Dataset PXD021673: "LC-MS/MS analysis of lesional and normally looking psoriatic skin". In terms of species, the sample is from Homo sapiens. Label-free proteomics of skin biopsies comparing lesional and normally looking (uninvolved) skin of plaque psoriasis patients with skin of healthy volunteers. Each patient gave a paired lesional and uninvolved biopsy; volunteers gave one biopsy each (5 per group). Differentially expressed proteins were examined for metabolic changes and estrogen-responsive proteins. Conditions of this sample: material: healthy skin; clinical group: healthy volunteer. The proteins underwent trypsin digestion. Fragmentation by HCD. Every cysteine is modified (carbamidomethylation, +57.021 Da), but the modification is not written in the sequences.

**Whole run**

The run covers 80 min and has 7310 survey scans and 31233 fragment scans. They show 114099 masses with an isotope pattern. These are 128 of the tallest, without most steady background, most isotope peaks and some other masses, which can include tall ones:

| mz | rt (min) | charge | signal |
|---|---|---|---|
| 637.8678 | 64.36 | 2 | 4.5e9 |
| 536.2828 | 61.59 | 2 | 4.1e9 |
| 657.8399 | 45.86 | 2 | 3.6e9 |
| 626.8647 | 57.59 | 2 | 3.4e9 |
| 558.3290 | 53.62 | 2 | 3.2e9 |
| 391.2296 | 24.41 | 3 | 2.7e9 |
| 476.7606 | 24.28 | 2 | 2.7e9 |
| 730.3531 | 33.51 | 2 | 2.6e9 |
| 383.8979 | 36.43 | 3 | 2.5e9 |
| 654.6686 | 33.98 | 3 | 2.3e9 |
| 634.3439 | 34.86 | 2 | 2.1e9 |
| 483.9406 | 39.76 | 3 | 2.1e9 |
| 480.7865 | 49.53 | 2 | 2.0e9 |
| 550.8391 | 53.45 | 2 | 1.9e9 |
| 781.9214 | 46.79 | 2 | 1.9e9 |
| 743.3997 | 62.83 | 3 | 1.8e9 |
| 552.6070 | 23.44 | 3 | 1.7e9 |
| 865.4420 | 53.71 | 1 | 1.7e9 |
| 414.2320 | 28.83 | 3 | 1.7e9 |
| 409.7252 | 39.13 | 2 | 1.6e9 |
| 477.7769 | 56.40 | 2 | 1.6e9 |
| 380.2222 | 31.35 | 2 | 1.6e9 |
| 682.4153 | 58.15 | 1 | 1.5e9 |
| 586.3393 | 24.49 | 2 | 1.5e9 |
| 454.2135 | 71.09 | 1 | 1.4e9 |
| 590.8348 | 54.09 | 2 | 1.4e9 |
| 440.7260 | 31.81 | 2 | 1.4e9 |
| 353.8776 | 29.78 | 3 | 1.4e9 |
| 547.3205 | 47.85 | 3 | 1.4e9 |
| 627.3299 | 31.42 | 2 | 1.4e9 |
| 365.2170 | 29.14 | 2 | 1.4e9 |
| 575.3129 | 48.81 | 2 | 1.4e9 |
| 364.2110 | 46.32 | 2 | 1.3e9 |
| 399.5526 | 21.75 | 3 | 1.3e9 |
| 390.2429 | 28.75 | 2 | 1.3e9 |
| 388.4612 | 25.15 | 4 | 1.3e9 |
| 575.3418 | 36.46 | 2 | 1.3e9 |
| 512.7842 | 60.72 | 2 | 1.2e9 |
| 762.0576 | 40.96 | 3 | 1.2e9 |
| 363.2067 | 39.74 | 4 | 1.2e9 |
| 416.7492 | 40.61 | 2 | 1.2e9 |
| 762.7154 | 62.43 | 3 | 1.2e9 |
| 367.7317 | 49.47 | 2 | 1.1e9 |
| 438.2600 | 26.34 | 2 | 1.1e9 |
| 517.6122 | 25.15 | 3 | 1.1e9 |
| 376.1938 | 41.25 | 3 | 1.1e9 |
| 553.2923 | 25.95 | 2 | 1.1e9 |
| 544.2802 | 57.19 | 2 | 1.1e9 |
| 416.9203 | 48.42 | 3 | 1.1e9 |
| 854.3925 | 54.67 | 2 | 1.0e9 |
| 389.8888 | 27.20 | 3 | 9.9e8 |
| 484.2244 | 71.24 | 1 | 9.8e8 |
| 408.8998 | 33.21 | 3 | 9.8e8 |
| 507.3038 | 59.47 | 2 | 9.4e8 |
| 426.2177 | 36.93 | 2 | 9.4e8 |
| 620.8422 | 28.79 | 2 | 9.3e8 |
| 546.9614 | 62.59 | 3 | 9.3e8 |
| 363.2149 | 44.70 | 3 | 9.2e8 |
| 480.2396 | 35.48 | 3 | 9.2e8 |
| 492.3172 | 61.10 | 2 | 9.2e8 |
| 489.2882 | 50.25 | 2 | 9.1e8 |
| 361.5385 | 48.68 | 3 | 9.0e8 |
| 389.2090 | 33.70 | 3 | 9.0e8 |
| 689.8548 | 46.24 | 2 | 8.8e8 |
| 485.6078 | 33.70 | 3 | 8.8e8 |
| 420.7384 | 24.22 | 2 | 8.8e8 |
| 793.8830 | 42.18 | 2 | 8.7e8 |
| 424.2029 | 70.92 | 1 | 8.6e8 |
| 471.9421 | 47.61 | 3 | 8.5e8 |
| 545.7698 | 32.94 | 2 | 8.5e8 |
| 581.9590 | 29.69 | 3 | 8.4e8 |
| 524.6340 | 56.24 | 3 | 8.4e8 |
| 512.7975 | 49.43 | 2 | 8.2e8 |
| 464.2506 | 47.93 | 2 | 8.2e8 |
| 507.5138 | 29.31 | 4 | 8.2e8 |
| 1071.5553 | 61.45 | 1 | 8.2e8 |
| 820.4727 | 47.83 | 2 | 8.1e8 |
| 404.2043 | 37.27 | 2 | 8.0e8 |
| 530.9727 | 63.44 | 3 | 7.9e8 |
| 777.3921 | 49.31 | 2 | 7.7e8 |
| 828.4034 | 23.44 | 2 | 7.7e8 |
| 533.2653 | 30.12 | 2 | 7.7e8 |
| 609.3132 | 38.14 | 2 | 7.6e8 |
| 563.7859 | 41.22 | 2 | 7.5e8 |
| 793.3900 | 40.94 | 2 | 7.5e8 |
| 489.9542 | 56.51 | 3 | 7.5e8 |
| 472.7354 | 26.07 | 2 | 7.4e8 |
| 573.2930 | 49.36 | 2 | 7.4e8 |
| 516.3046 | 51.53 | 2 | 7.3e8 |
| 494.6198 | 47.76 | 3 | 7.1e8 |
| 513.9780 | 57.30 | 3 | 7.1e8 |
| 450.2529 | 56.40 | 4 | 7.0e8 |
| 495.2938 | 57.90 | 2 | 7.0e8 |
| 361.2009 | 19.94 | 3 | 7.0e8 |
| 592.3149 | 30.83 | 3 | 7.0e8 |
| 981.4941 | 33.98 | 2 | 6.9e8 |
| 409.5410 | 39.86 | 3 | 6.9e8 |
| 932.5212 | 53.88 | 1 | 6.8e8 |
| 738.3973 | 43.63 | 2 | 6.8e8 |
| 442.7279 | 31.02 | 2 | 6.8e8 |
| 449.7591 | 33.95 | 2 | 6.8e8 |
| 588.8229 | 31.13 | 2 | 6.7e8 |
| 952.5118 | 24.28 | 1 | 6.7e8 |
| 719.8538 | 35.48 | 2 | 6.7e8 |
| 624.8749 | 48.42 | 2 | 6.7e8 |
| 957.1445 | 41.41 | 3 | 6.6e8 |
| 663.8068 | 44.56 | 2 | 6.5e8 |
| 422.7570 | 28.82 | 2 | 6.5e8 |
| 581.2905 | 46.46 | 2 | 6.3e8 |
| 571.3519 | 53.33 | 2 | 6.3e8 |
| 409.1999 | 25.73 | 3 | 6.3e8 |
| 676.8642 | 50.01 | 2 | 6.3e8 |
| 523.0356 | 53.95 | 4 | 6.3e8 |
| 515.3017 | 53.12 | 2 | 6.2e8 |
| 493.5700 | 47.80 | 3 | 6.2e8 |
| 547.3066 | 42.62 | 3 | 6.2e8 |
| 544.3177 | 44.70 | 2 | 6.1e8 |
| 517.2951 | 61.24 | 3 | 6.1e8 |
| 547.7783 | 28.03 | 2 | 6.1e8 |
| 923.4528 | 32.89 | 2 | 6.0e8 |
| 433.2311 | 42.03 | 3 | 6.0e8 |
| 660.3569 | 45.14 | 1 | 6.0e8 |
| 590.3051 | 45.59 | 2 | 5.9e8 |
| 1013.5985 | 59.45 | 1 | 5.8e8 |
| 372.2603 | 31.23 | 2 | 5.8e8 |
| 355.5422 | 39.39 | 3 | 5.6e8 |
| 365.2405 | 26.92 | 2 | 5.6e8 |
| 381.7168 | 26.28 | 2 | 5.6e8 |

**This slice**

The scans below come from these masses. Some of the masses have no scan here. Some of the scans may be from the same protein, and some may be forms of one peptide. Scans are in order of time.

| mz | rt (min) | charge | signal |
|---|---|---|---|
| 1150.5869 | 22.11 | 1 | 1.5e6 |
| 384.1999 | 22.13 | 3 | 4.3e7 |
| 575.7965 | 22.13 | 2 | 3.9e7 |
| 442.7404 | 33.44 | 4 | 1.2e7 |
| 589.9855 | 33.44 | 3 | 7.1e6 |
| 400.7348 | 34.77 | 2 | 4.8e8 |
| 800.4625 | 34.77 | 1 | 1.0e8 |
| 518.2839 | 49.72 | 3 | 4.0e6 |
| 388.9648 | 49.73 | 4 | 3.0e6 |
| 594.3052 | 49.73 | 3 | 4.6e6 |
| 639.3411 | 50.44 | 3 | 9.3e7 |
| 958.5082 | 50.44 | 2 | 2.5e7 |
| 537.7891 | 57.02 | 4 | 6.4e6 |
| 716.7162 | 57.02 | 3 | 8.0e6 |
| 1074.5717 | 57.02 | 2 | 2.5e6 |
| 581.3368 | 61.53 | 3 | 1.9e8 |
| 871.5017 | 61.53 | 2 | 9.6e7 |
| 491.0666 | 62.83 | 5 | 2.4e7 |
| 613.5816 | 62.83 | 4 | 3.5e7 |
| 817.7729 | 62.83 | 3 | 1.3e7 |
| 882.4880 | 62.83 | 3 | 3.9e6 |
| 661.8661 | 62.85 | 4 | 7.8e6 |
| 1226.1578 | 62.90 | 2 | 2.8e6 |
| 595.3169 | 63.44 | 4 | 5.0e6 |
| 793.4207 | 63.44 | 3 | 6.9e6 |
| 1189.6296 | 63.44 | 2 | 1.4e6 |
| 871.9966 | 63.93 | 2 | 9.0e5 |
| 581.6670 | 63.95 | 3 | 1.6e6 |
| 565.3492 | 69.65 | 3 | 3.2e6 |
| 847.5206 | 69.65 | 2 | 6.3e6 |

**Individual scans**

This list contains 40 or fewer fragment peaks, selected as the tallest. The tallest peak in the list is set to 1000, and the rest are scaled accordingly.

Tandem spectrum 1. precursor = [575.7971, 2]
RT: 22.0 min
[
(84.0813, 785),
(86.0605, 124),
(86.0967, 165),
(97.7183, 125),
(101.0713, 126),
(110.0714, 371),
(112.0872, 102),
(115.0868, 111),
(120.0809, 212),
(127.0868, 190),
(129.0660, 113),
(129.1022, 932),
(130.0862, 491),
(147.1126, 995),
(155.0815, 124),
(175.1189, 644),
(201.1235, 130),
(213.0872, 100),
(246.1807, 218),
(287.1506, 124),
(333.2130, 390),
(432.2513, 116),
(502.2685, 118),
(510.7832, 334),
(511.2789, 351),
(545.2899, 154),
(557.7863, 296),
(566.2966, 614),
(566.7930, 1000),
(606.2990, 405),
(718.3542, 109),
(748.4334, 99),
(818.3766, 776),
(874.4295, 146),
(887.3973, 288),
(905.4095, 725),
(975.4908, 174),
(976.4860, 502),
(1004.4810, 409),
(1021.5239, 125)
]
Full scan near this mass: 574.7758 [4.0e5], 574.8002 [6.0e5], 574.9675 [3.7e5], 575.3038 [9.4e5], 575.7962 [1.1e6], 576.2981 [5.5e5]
Best match: FRQSSPDSVK - 99%
Protein: Collagen alpha-3(VI) chain (COL6A3, P12111)
Ion assignments: immonium K-NH3 = 84.0813 | immonium Q = 101.0713 | immonium R-NH3 = 112.0872 | immonium F = 120.0809 | y1-H2O = 129.1022 | y1-NH3 = 130.0862 | y1 = 147.1126 | int. PD = 213.0872 | y2 = 246.1807 | b2-NH3 = 287.1506 | y3 = 333.2130 | y5 = 545.2899 | prec-H2O 2+ = 566.7930 | b5 = 606.2990 | b7 = 818.3766 | b8-H2O = 887.3973 | b8 = 905.4095 | a9 = 976.4860 | b9 = 1004.4810

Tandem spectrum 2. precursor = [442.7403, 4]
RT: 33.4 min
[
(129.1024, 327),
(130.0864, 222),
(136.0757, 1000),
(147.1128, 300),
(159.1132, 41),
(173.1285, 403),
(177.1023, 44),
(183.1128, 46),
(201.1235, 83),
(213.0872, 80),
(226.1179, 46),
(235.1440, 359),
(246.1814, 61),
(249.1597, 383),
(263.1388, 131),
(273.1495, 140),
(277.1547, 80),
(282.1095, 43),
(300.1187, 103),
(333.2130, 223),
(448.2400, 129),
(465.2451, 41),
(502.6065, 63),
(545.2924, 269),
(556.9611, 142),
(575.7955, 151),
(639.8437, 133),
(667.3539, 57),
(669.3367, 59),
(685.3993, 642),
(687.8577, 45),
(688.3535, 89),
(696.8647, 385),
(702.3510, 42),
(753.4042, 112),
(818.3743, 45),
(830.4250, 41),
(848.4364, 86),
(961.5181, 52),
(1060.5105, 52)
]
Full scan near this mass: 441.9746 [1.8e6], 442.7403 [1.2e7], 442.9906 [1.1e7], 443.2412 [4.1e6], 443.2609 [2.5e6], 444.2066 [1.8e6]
Against scan 1, this peptide measures about 617.35 Da heavier. Shared peaks include scan 1's y1, y2, y3 and y5.
Best match: VYLNKFRQSSPDSVK - 99%
Protein: Collagen alpha-3(VI) chain (COL6A3, P12111)
Ion assignments: y1-H2O = 129.1024 | y1-NH3 = 130.0864 | immonium Y = 136.0757 | y1 = 147.1128 | int. PD = 213.0872 | a2 = 235.1440 | y2 = 246.1814 | int. YL-CO = 249.1597 | b2 = 263.1388 | y5 2+ = 273.1495 | int. YL = 277.1547 | int. SPD-H2O = 282.1095 | int. SPD = 300.1187 | y3 = 333.2130 | y4 = 448.2400 | y13 3+ = 502.6065 | y5 = 545.2924 | y14 3+ = 556.9611 | y10 2+ = 575.7955 | y11 2+ = 639.8437 | y12-H2O 2+ = 687.8577 | y12-NH3 2+ = 688.3535 | y12 2+ = 696.8647 | y13 2+ = 753.4042

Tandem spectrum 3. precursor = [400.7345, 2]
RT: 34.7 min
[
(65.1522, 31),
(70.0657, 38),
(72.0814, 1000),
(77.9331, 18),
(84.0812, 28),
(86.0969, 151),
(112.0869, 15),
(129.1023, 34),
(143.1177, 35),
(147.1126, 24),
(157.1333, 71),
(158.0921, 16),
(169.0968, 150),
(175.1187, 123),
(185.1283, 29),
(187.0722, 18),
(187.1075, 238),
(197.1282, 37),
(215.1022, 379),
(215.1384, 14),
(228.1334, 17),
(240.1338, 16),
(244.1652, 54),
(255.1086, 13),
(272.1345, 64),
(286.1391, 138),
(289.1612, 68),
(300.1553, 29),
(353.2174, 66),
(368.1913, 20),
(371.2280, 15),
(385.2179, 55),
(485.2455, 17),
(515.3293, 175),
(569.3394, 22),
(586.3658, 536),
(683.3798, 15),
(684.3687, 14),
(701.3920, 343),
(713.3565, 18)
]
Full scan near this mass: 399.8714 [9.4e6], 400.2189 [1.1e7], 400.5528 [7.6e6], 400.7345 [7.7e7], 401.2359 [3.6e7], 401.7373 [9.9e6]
Best match: VDAILNR - 98%
Protein: Collagen alpha-3(VI) chain (COL6A3, P12111)
Ion assignments: immonium V = 72.0814 | immonium L/I = 86.0969 | immonium R-NH3 = 112.0869 | int. AI-CO = 157.1333 | y1-NH3 = 158.0921 | y1 = 175.1187 | int. AI = 185.1283 | int. DA = 187.0722 | a2 = 187.1075 | b2 = 215.1022 | int. LN = 228.1334 | y2-NH3 = 272.1345 | b3 = 286.1391 | y2 = 289.1612 | int. DAI = 300.1553 | y3-NH3 = 385.2179 | y4 = 515.3293 | y5-NH3 = 569.3394 | y5 = 586.3658 | y6-H2O = 683.3798 | y6-NH3 = 684.3687 | y6 = 701.3920

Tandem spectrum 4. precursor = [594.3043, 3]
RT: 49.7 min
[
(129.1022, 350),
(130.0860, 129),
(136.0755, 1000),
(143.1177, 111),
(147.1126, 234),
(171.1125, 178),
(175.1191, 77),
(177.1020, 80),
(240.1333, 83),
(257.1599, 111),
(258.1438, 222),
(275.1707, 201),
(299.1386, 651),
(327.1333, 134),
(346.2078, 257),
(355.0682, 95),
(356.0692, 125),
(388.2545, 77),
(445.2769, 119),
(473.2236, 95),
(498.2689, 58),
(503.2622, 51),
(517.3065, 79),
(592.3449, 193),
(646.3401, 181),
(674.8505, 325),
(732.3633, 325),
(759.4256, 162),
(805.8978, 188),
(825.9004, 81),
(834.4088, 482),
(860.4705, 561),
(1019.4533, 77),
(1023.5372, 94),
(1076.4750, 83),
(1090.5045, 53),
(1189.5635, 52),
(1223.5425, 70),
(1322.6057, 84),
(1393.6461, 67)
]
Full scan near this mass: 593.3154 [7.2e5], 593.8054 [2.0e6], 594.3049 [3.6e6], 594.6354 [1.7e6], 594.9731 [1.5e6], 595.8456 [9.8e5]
Best match: LGFDGSRDQNVFVAQK - 99%
Protein: Collagen alpha-3(VI) chain (COL6A3, P12111)
Ion assignments: y1-H2O = 129.1022 | y1-NH3 = 130.0860 | a2 = 143.1177 | y1 = 147.1126 | b2 = 171.1125 | y2-H2O = 257.1599 | y2-NH3 = 258.1438 | y2 = 275.1707 | y3 = 346.2078 | y4 = 445.2769 | y5 = 592.3449 | y11 2+ = 646.3401 | y12 2+ = 674.8505 | y13 2+ = 732.3633 | y14 2+ = 805.8978 | y15-NH3 2+ = 825.9004 | y15 2+ = 834.4088 | b11 = 1189.5635

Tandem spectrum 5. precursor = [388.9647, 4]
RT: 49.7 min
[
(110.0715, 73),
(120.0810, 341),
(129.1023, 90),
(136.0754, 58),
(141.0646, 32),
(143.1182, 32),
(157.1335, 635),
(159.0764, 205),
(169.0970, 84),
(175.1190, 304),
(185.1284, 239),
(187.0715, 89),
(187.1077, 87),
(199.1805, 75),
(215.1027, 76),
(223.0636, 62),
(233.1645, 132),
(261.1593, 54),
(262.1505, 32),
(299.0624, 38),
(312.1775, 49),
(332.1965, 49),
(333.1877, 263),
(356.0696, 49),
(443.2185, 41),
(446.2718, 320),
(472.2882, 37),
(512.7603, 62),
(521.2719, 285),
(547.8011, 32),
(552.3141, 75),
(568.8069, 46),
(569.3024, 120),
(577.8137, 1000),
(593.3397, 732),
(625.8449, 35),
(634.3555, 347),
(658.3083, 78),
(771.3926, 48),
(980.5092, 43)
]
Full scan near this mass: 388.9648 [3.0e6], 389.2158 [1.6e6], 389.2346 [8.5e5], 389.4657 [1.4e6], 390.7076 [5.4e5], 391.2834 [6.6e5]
Best match: VDAILNRISQMHR - 99%
Protein: Collagen alpha-3(VI) chain (COL6A3, P12111)
Ion assignments: immonium H = 110.0715 | int. AI-CO = 157.1335 | int. DA-CO = 159.0764 | y1 = 175.1190 | int. AI = 185.1284 | int. DA = 187.0715 | a2 = 187.1077 | b2 = 215.1027 | y2 = 312.1775 | y3 = 443.2185 | y8-NH3 2+ = 512.7603 | y8 2+ = 521.2719 | y9-H2O 2+ = 568.8069 | y9-NH3 2+ = 569.3024 | y9 2+ = 577.8137 | y10-NH3 2+ = 625.8449 | y10 2+ = 634.3555 | y5 = 658.3083 | y6 = 771.3926

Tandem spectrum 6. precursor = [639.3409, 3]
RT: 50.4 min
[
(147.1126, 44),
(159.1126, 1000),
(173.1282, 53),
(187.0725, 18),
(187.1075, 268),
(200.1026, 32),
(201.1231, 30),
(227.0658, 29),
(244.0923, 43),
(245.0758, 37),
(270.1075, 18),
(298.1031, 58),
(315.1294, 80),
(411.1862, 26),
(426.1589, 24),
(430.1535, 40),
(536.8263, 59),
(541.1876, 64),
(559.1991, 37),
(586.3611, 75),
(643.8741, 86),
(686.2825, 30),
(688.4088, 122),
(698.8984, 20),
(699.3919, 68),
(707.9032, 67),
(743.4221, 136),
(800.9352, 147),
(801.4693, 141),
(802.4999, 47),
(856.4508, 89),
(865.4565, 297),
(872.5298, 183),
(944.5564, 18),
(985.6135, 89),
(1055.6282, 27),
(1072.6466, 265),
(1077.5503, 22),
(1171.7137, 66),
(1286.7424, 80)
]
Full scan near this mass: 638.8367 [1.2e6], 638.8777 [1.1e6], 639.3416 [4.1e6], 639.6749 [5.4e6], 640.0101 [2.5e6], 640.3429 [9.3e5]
Best match: SVEDAQDVSLALTQRGVK - 99%
Protein: Collagen alpha-3(VI) chain (COL6A3, P12111)
Ion assignments: y1 = 147.1126 | a2 = 159.1126 | int. SL-CO = 173.1282 | int. DA = 187.0725 | b2 = 187.1075 | int. AQ = 200.1026 | int. SL = 201.1231 | int. ED-H2O = 227.0658 | int. QD = 244.0923 | int. ED = 245.0758 | int. DAQ = 315.1294 | int. DAQD = 430.1535 | y10 2+ = 536.8263 | y11 2+ = 586.3611 | y12 2+ = 643.8741 | y6 = 688.4088 | y13-H2O 2+ = 698.8984 | y13-NH3 2+ = 699.3919 | y13 2+ = 707.9032 | y14 2+ = 743.4221 | y15 2+ = 800.9352 | y16-H2O 2+ = 856.4508 | y16 2+ = 865.4565 | y8 = 872.5298 | y9 = 985.6135 | y10-NH3 = 1055.6282 | y10 = 1072.6466 | y11 = 1171.7137 | y12 = 1286.7424

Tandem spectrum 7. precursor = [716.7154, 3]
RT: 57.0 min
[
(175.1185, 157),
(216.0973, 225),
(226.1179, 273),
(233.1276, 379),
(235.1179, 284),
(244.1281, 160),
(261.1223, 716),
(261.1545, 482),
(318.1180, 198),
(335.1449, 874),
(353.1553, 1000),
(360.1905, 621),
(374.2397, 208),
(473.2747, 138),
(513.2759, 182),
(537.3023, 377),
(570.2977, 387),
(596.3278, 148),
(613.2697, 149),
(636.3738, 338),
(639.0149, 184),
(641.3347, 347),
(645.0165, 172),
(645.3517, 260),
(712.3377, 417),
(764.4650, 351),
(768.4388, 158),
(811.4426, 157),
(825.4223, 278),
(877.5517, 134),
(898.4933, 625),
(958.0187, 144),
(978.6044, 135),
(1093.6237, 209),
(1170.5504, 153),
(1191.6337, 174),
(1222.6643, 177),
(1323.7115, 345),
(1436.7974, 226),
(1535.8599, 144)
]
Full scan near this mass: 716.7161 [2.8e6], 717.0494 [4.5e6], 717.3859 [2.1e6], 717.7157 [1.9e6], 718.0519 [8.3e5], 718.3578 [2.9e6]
Best match: SQHPYVLTEDTLKVYLNK - 99%
Protein: Collagen alpha-3(VI) chain (COL6A3, P12111)
Ion assignments: b2 = 216.0973 | int. PY-CO = 233.1276 | int. HP = 235.1179 | y2-NH3 = 244.1281 | int. PY = 261.1223 | y2 = 261.1545 | b3-H2O = 335.1449 | b3 = 353.1553 | int. PYV = 360.1905 | y3 = 374.2397 | int. PYVL = 473.2747 | y4 = 537.3023 | b5 = 613.2697 | y5 = 636.3738 | y16 3+ = 645.0165 | y16 3+ isotope = 645.3517 | b6 = 712.3377 | y6 = 764.4650 | y13 2+ = 768.4388 | b7 = 825.4223 | y7 = 877.5517 | y15 2+ = 898.4933 | y16-H2O 2+ = 958.0187 | y8 = 978.6044 | y9 = 1093.6237 | b10 = 1170.5504 | y10 = 1222.6643 | y11 = 1323.7115 | y12 = 1436.7974 | y13 = 1535.8599

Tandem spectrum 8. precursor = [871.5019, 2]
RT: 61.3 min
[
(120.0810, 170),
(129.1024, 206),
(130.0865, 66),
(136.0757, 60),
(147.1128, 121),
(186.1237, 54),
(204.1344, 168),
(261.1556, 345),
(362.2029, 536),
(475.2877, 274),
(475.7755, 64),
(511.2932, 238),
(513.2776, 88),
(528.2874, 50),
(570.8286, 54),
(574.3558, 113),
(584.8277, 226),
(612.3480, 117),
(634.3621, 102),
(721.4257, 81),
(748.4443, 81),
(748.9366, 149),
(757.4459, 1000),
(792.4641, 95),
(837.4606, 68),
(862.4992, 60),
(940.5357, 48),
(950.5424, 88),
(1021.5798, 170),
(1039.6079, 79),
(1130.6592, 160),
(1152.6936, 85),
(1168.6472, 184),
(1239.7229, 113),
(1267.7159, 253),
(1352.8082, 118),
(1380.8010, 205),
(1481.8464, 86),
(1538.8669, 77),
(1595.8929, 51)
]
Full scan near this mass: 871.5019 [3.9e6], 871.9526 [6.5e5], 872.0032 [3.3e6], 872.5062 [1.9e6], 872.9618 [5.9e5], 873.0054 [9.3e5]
Best match: LDQRVPQIAFVITGGK - 99%
Protein: Collagen alpha-3(VI) chain (COL6A3, P12111)
Ion assignments: immonium F = 120.0810 | y1-H2O = 129.1024 | y1-NH3 = 130.0865 | y1 = 147.1128 | y2-H2O = 186.1237 | y2 = 204.1344 | y3 = 261.1556 | y4 = 362.2029 | y5 = 475.2877 | b8 2+ = 475.7755 | b9 2+ = 511.2932 | b4 = 513.2776 | y6 = 574.3558 | b10 2+ = 584.8277 | b5 = 612.3480 | b11 2+ = 634.3621 | y7 = 721.4257 | y14-H2O 2+ = 748.4443 | y14-NH3 2+ = 748.9366 | y14 2+ = 757.4459 | y8 = 792.4641 | b7 = 837.4606 | prec-H2O 2+ = 862.4992 | b8 = 950.5424 | b9 = 1021.5798 | y11 = 1130.6592 | b10 = 1168.6472 | a11 = 1239.7229 | b11 = 1267.7159 | a12 = 1352.8082 | b12 = 1380.8010 | b13 = 1481.8464 | b14 = 1538.8669 | b15 = 1595.8929

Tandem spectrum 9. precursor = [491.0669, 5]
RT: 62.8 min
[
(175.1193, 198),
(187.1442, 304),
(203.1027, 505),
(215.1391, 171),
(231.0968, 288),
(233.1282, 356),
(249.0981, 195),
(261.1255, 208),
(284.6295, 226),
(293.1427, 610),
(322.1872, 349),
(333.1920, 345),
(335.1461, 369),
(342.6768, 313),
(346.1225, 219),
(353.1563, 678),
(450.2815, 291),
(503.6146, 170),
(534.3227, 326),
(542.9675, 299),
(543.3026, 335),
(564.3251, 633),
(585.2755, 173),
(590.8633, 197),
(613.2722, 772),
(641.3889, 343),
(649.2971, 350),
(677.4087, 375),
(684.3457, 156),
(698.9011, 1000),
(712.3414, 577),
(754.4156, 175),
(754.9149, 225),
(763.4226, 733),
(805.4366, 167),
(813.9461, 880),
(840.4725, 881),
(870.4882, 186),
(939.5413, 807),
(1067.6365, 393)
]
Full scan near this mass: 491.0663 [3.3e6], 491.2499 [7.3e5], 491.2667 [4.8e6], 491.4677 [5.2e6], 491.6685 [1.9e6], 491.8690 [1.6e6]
Relative to scan 7, this peptide measures about 303.17 Da heavier. Shared peaks include scan 7's b3, b5 and b6. Shifted by that mass: that scan's y2 to 564.3251 (y4 here), y3 to 677.4087 (y5 here), y4 to 840.4725 (y6 here), y5 to 939.5413 (y7 here), y6 to 1067.6365 (y8 here).
Best match: SQHPYVLTEDTLKVYLNKFR - 99%
Protein: Collagen alpha-3(VI) chain (COL6A3, P12111)
Ion assignments: y1 = 175.1193 | int. LT-CO = 187.1442 | int. TE-CO = 203.1027 | int. LT = 215.1391 | int. TE = 231.0968 | int. PY-CO = 233.1282 | int. PY = 261.1255 | y2 = 322.1872 | b3-H2O = 335.1461 | int. TED = 346.1225 | b3 = 353.1563 | y3 = 450.2815 | y8 2+ = 534.3227 | y13 3+ = 542.9675 | y13 3+ isotope = 543.3026 | y4 = 564.3251 | a5 = 585.2755 | y9 2+ = 590.8633 | b5 = 613.2722 | y10 2+ = 641.3889 | y5 = 677.4087 | a6 = 684.3457 | y11 2+ = 698.9011 | b6 = 712.3414 | y12-H2O 2+ = 754.4156 | y12-NH3 2+ = 754.9149 | y12 2+ = 763.4226 | y13-NH3 2+ = 805.4366 | y13 2+ = 813.9461 | y6 = 840.4725 | y14 2+ = 870.4882 | y7 = 939.5413 | y8 = 1067.6365

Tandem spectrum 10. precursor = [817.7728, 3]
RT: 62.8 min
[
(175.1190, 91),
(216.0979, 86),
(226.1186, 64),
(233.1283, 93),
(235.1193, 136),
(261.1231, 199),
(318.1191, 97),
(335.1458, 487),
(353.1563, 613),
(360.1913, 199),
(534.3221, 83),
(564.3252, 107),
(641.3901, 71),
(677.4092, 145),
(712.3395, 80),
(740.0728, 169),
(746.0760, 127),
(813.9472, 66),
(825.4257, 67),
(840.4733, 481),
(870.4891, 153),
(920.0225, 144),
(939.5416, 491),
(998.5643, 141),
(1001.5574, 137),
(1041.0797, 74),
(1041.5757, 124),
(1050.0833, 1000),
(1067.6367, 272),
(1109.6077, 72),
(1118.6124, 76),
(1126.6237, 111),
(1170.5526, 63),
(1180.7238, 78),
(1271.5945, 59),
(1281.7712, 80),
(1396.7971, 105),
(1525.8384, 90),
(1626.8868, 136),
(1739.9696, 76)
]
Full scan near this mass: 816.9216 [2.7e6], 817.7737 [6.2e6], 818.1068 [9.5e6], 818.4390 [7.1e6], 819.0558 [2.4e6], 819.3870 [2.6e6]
Same neutral mass as scan 9, at another charge and at about the same time. The peaks in common include that scan's y5, y6, y7, y8, y8 2+, y10 2+, y13 2+ and y14 2+.
Best match: SQHPYVLTEDTLKVYLNKFR - 99%
Protein: Collagen alpha-3(VI) chain (COL6A3, P12111)
Ion assignments: y1 = 175.1190 | b2 = 216.0979 | int. PY-CO = 233.1283 | int. HP = 235.1193 | int. PY = 261.1231 | b3-H2O = 335.1458 | b3 = 353.1563 | int. PYV = 360.1913 | y8 2+ = 534.3221 | y4 = 564.3252 | y10 2+ = 641.3901 | y5 = 677.4092 | b6 = 712.3395 | y18 3+ = 746.0760 | y13 2+ = 813.9472 | b7 = 825.4257 | y6 = 840.4733 | y14 2+ = 870.4891 | y15 2+ = 920.0225 | y7 = 939.5416 | y16 2+ = 1001.5574 | y17-H2O 2+ = 1041.0797 | y17-NH3 2+ = 1041.5757 | y17 2+ = 1050.0833 | y8 = 1067.6367 | y18-H2O 2+ = 1109.6077 | y18 2+ = 1118.6124 | b10 = 1170.5526 | y9 = 1180.7238 | b11 = 1271.5945 | y10 = 1281.7712 | y11 = 1396.7971 | y12 = 1525.8384 | y13 = 1626.8868 | y14 = 1739.9696

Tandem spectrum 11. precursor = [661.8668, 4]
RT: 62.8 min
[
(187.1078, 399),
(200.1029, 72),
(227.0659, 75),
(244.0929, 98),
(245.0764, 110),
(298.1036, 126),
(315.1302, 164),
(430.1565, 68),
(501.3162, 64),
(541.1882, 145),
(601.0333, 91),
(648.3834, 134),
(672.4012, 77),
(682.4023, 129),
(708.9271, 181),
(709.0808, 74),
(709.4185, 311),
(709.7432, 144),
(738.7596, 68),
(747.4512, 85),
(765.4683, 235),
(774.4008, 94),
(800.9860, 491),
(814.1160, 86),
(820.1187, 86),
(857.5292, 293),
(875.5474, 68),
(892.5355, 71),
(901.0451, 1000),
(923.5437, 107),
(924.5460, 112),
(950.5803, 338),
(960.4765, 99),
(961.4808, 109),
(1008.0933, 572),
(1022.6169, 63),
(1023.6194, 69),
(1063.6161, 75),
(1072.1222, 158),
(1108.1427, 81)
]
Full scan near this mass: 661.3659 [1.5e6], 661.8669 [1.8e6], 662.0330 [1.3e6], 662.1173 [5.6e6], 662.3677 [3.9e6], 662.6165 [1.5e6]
Compared with scan 6, this peptide measures about 728.44 Da heavier. Recurring here: that scan's b2. Shifted by that mass, divided by the ion's charge: scan 6's y1 to 875.5474 (y8 here), y10 2+ to 901.0451 (y17 2+ here), y11 2+ to 950.5803 (y18 2+ here), y12 2+ to 1008.0933 (y19 2+ here), y13 2+ to 1072.1222 (y20 2+ here).
Best match: SVEDAQDVSLALTQRGVKVFAVGVR - 99%
Protein: Collagen alpha-3(VI) chain (COL6A3, P12111)
Ion assignments: b2 = 187.1078 | int. AQ = 200.1029 | int. ED-H2O = 227.0659 | int. QD = 244.0929 | int. ED = 245.0764 | int. DAQ = 315.1302 | int. DAQD = 430.1565 | y5 = 501.3162 | y17 3+ = 601.0333 | y6 = 648.3834 | y19 3+ = 672.4012 | y13 2+ = 708.9271 | y21 3+ = 738.7596 | y7 = 747.4512 | y14 2+ = 765.4683 | y15 2+ = 800.9860 | y23 3+ = 820.1187 | y16 2+ = 857.5292 | y8 = 875.5474 | y17-NH3 2+ = 892.5355 | y17 2+ = 901.0451 | y18 2+ = 950.5803 | y19 2+ = 1008.0933 | y20-NH3 2+ = 1063.6161 | y20 2+ = 1072.1222

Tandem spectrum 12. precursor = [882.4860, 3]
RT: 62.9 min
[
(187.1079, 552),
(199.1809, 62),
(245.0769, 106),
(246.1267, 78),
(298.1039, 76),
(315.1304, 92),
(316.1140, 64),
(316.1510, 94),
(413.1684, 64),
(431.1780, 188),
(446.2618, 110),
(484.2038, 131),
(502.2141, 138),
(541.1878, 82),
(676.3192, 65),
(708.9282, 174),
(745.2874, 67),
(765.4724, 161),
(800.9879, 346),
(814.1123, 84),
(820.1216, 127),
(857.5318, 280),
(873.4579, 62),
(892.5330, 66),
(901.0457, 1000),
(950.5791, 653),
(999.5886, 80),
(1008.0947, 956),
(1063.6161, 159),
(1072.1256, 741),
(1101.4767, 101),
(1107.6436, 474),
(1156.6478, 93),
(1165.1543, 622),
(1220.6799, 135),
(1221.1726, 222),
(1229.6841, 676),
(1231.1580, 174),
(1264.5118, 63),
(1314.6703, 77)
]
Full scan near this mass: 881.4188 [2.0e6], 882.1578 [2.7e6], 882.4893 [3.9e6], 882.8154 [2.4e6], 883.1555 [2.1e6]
Best match: SVEDAQDVSLALTQRGVKVFAVGVR via the M+1 peak - 90%
Protein: Collagen alpha-3(VI) chain (COL6A3, P12111)
Ion assignments: b2 = 187.1079 | int. ED = 245.0769 | int. EDA-H2O = 298.1039 | int. DAQ = 315.1304 | int. EDA = 316.1140 | b3 = 316.1510 | b4-H2O = 413.1684 | b4 = 431.1780 | b5-H2O = 484.2038 | b5 = 502.2141 | y13 2+ = 708.9282 | y14 2+ = 765.4724 | y15 2+ = 800.9879 | y23 3+ = 820.1216 | y16 2+ = 857.5318 | y17-NH3 2+ = 892.5330 | y17 2+ = 901.0457 | y18 2+ = 950.5791 | y19-NH3 2+ = 999.5886 | y19 2+ = 1008.0947 | y20-NH3 2+ = 1063.6161 | y20 2+ = 1072.1256 | y21 2+ = 1107.6436 | y22-NH3 2+ = 1156.6478 | y22 2+ = 1165.1543 | y23-H2O 2+ = 1220.6799 | y23-NH3 2+ = 1221.1726 | y23 2+ = 1229.6841

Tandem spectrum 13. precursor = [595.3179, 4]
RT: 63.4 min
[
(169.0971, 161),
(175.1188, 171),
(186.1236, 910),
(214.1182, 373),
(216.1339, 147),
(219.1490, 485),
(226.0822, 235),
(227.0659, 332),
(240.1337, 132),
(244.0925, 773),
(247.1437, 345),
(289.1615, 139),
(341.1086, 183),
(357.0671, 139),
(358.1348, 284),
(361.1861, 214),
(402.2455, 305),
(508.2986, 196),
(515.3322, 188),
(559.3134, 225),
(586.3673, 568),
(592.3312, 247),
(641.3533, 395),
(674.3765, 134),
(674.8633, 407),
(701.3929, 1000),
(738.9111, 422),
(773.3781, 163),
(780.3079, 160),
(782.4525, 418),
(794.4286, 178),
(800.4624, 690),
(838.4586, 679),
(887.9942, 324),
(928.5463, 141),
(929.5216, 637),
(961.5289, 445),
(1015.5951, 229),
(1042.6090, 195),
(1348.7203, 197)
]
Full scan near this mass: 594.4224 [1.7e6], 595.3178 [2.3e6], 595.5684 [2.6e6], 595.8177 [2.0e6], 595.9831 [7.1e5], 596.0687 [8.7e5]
Compared with scan 3, the neutral mass is about 1577.79 Da heavier. Recurring here: scan 3's y1, y2, y4, y5 and y6.
Best match: DQNVFVAQKGFESKVDAILNR - 99%
Protein: Collagen alpha-3(VI) chain (COL6A3, P12111)
Ion assignments: y1 = 175.1188 | int. KG = 186.1236 | int. NV = 214.1182 | int. SK = 216.1339 | int. VF-CO = 219.1490 | b2-H2O = 226.0822 | b2-NH3 = 227.0659 | b2 = 244.0925 | int. VF = 247.1437 | y2 = 289.1615 | b3-NH3 = 341.1086 | b3 = 358.1348 | int. NVF = 361.1861 | y3 = 402.2455 | y9 2+ = 508.2986 | y4 = 515.3322 | y15 3+ = 559.3134 | y5 = 586.3673 | y16 3+ = 592.3312 | y17 3+ = 641.3533 | y18 3+ = 674.3765 | y12 2+ = 674.8633 | y6 = 701.3929 | y13 2+ = 738.9111 | y7-H2O = 782.4525 | y14-NH3 2+ = 794.4286 | y7 = 800.4624 | y15 2+ = 838.4586 | y16 2+ = 887.9942 | y17 2+ = 961.5289 | y9 = 1015.5951 | y12 = 1348.7203

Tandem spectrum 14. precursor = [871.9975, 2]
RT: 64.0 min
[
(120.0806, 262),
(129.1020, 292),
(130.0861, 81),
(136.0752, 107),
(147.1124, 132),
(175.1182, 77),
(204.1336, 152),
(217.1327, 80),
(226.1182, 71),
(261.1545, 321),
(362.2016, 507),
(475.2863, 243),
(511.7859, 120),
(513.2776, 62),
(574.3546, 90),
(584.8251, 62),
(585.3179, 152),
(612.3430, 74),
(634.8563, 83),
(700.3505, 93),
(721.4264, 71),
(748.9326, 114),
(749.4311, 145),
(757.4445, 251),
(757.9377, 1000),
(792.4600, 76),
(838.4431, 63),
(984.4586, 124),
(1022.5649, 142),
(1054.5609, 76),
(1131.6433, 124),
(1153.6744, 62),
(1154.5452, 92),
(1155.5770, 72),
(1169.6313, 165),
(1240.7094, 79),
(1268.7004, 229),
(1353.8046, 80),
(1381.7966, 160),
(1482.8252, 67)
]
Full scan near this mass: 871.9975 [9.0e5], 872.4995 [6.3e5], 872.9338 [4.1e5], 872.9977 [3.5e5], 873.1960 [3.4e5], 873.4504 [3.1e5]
Relative to scan 8, this peptide measures about 0.99 Da heavier. The peaks in common include scan 8's y1, y2, y3, y4, y5, y6, y7 and y8. Moved by the same mass, divided by the ion's charge: scan 8's b7 to 838.4431, b9 to 1022.5649, b9 2+ to 511.7859, b10 to 1169.6313, b10 2+ to 585.3179.
Best match: LDQRVPQ(+0.98)IAFVITGGK - 98%
Protein: Collagen alpha-3(VI) chain (COL6A3, P12111)
Ion assignments: immonium F = 120.0806 | y1-H2O = 129.1020 | y1-NH3 = 130.0861 | y1 = 147.1124 | y2 = 204.1336 | y3 = 261.1545 | y4 = 362.2016 | y5 = 475.2863 | b9 2+ = 511.7859 | b4 = 513.2776 | y6 = 574.3546 | b10 2+ = 585.3179 | b5 = 612.3430 | b11 2+ = 634.8563 | y7 = 721.4264 | y14-H2O 2+ = 748.9326 | y14-NH3 2+ = 749.4311 | y14 2+ = 757.9377 | y8 = 792.4600 | b7 = 838.4431 | b9 = 1022.5649 | y11 = 1131.6433 | b10 = 1169.6313 | a11 = 1240.7094 | b11 = 1268.7004 | b12 = 1381.7966 | b13 = 1482.8252

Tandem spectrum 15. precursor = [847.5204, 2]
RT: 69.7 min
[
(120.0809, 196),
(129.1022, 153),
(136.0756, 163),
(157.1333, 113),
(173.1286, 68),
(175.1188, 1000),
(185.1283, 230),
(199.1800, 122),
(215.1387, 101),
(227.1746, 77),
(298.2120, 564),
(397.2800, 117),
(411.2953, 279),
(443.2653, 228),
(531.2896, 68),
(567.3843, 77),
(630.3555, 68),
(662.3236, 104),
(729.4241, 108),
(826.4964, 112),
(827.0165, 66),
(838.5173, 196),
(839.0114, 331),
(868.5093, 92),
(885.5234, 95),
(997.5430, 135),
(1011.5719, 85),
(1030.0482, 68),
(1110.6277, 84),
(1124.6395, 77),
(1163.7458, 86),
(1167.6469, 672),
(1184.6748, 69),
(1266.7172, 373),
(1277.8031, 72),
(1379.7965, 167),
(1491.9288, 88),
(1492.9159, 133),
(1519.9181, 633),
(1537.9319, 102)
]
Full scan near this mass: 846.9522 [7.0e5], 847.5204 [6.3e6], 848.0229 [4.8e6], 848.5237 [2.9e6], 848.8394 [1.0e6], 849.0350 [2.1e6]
Best match: ALILVGLERVVNLER - 99%
Protein: Collagen alpha-3(VI) chain (COL6A3, P12111)
Ion assignments: a2 = 157.1333 | y1 = 175.1188 | b2 = 185.1283 | int. LI-CO = 199.1800 | int. LI = 227.1746 | b3 = 298.2120 | b4 = 411.2953 | y7 2+ = 443.2653 | y4 = 531.2896 | b6 = 567.3843 | y5 = 630.3555 | y6 = 729.4241 | prec-H2O 2+ = 838.5173 | prec-NH3 2+ = 839.0114 | y7 = 885.5234 | y8-NH3 = 997.5430 | y9-NH3 = 1110.6277 | b11 = 1163.7458 | y10-NH3 = 1167.6469 | y10 = 1184.6748 | y11-NH3 = 1266.7172 | b12 = 1277.8031 | y12-NH3 = 1379.7965 | a14 = 1491.9288 | b14 = 1519.9181

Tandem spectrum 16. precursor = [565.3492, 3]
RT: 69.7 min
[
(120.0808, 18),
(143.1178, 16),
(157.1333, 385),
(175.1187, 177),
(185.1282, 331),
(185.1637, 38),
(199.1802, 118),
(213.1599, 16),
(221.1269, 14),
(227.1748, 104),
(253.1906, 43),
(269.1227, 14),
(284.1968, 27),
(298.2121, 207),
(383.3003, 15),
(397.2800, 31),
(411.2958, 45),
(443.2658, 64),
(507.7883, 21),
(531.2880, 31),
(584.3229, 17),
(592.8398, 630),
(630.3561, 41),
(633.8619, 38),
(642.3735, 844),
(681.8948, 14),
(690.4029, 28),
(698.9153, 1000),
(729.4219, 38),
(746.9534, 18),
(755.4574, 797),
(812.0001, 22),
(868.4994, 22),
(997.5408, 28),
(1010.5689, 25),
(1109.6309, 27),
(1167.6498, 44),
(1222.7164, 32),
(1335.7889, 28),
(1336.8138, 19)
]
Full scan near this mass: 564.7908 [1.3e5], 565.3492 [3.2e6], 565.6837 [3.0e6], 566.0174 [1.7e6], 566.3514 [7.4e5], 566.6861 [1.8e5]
Same neutral mass as scan 15, in a different charge state and at about the same time. Recurring here: scan 15's b2, b3, b4, y1, y4, y5, y6 and y7 2+.
Best match: ALILVGLERVVNLER - 99%
Protein: Collagen alpha-3(VI) chain (COL6A3, P12111)
Ion assignments: a2 = 157.1333 | y1 = 175.1187 | b2 = 185.1282 | int. LV-CO = 185.1637 | int. LI-CO = 199.1802 | int. LV = 213.1599 | int. LI = 227.1748 | b3 = 298.2121 | a4 = 383.3003 | b4 = 411.2958 | y7 2+ = 443.2658 | y8 2+ = 507.7883 | y4 = 531.2880 | y10-NH3 2+ = 584.3229 | y10 2+ = 592.8398 | y5 = 630.3561 | y11-NH3 2+ = 633.8619 | y11 2+ = 642.3735 | y12-NH3 2+ = 690.4029 | y12 2+ = 698.9153 | y6 = 729.4219 | y13 2+ = 755.4574 | y14 2+ = 812.0001 | y7-NH3 = 868.4994 | y8-NH3 = 997.5408 | y9-H2O = 1109.6309 | y10-NH3 = 1167.6498

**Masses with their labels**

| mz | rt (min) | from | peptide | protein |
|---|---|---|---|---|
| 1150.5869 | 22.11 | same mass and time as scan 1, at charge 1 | FRQSSPDSVK | COL6A3 |
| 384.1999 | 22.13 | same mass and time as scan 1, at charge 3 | FRQSSPDSVK | COL6A3 |
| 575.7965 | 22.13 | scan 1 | FRQSSPDSVK | COL6A3 |
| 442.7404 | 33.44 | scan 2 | VYLNKFRQSSPDSVK | COL6A3 |
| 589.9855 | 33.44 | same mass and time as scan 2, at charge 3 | VYLNKFRQSSPDSVK | COL6A3 |
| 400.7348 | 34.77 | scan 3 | VDAILNR | COL6A3 |
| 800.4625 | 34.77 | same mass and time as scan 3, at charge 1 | VDAILNR | COL6A3 |
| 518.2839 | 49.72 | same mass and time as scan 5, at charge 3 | VDAILNRISQMHR | COL6A3 |
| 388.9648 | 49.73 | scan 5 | VDAILNRISQMHR | COL6A3 |
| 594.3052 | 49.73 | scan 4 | LGFDGSRDQNVFVAQK | COL6A3 |
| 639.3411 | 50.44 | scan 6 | SVEDAQDVSLALTQRGVK | COL6A3 |
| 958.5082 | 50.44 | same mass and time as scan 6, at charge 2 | SVEDAQDVSLALTQRGVK | COL6A3 |
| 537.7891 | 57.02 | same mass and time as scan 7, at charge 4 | SQHPYVLTEDTLKVYLNK | COL6A3 |
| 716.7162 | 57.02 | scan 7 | SQHPYVLTEDTLKVYLNK | COL6A3 |
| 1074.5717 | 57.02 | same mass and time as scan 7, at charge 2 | SQHPYVLTEDTLKVYLNK | COL6A3 |
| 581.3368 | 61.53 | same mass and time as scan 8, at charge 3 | LDQRVPQIAFVITGGK | COL6A3 |
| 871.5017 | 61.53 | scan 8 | LDQRVPQIAFVITGGK | COL6A3 |
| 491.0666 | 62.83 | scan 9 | SQHPYVLTEDTLKVYLNKFR | COL6A3 |
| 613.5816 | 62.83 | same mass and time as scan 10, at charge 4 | SQHPYVLTEDTLKVYLNKFR | COL6A3 |
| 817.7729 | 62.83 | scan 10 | SQHPYVLTEDTLKVYLNKFR | COL6A3 |
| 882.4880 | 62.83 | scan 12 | SVEDAQDVSLALTQRGVKVFAVGVR via the M+1 peak | COL6A3 |
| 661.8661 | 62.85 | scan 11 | SVEDAQDVSLALTQRGVKVFAVGVR | COL6A3 |
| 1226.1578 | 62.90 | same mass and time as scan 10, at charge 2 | SQHPYVLTEDTLKVYLNKFR | COL6A3 |
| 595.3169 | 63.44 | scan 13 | DQNVFVAQKGFESKVDAILNR | COL6A3 |
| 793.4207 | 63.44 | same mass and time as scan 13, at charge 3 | DQNVFVAQKGFESKVDAILNR | COL6A3 |
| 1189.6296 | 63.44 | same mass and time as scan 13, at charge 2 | DQNVFVAQKGFESKVDAILNR | COL6A3 |
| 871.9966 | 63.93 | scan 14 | LDQRVPQ(+0.98)IAFVITGGK | COL6A3 |
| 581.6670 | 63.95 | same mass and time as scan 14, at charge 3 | LDQRVPQ(+0.98)IAFVITGGK | COL6A3 |
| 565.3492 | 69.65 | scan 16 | ALILVGLERVVNLER | COL6A3 |
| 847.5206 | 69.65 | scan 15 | ALILVGLERVVNLER | COL6A3 |

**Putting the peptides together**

- Scans 1, 2, 3, 4, 5, 6, 7, 8, 9, 10, 11, 12, 13, 14, 15 and 16: 12 peptides of Collagen alpha-3(VI) chain (COL6A3, P12111). These scans cover residues 1739-1779, 1841-1874, 1919-1946 and 1976-1990 of its 3177 residues.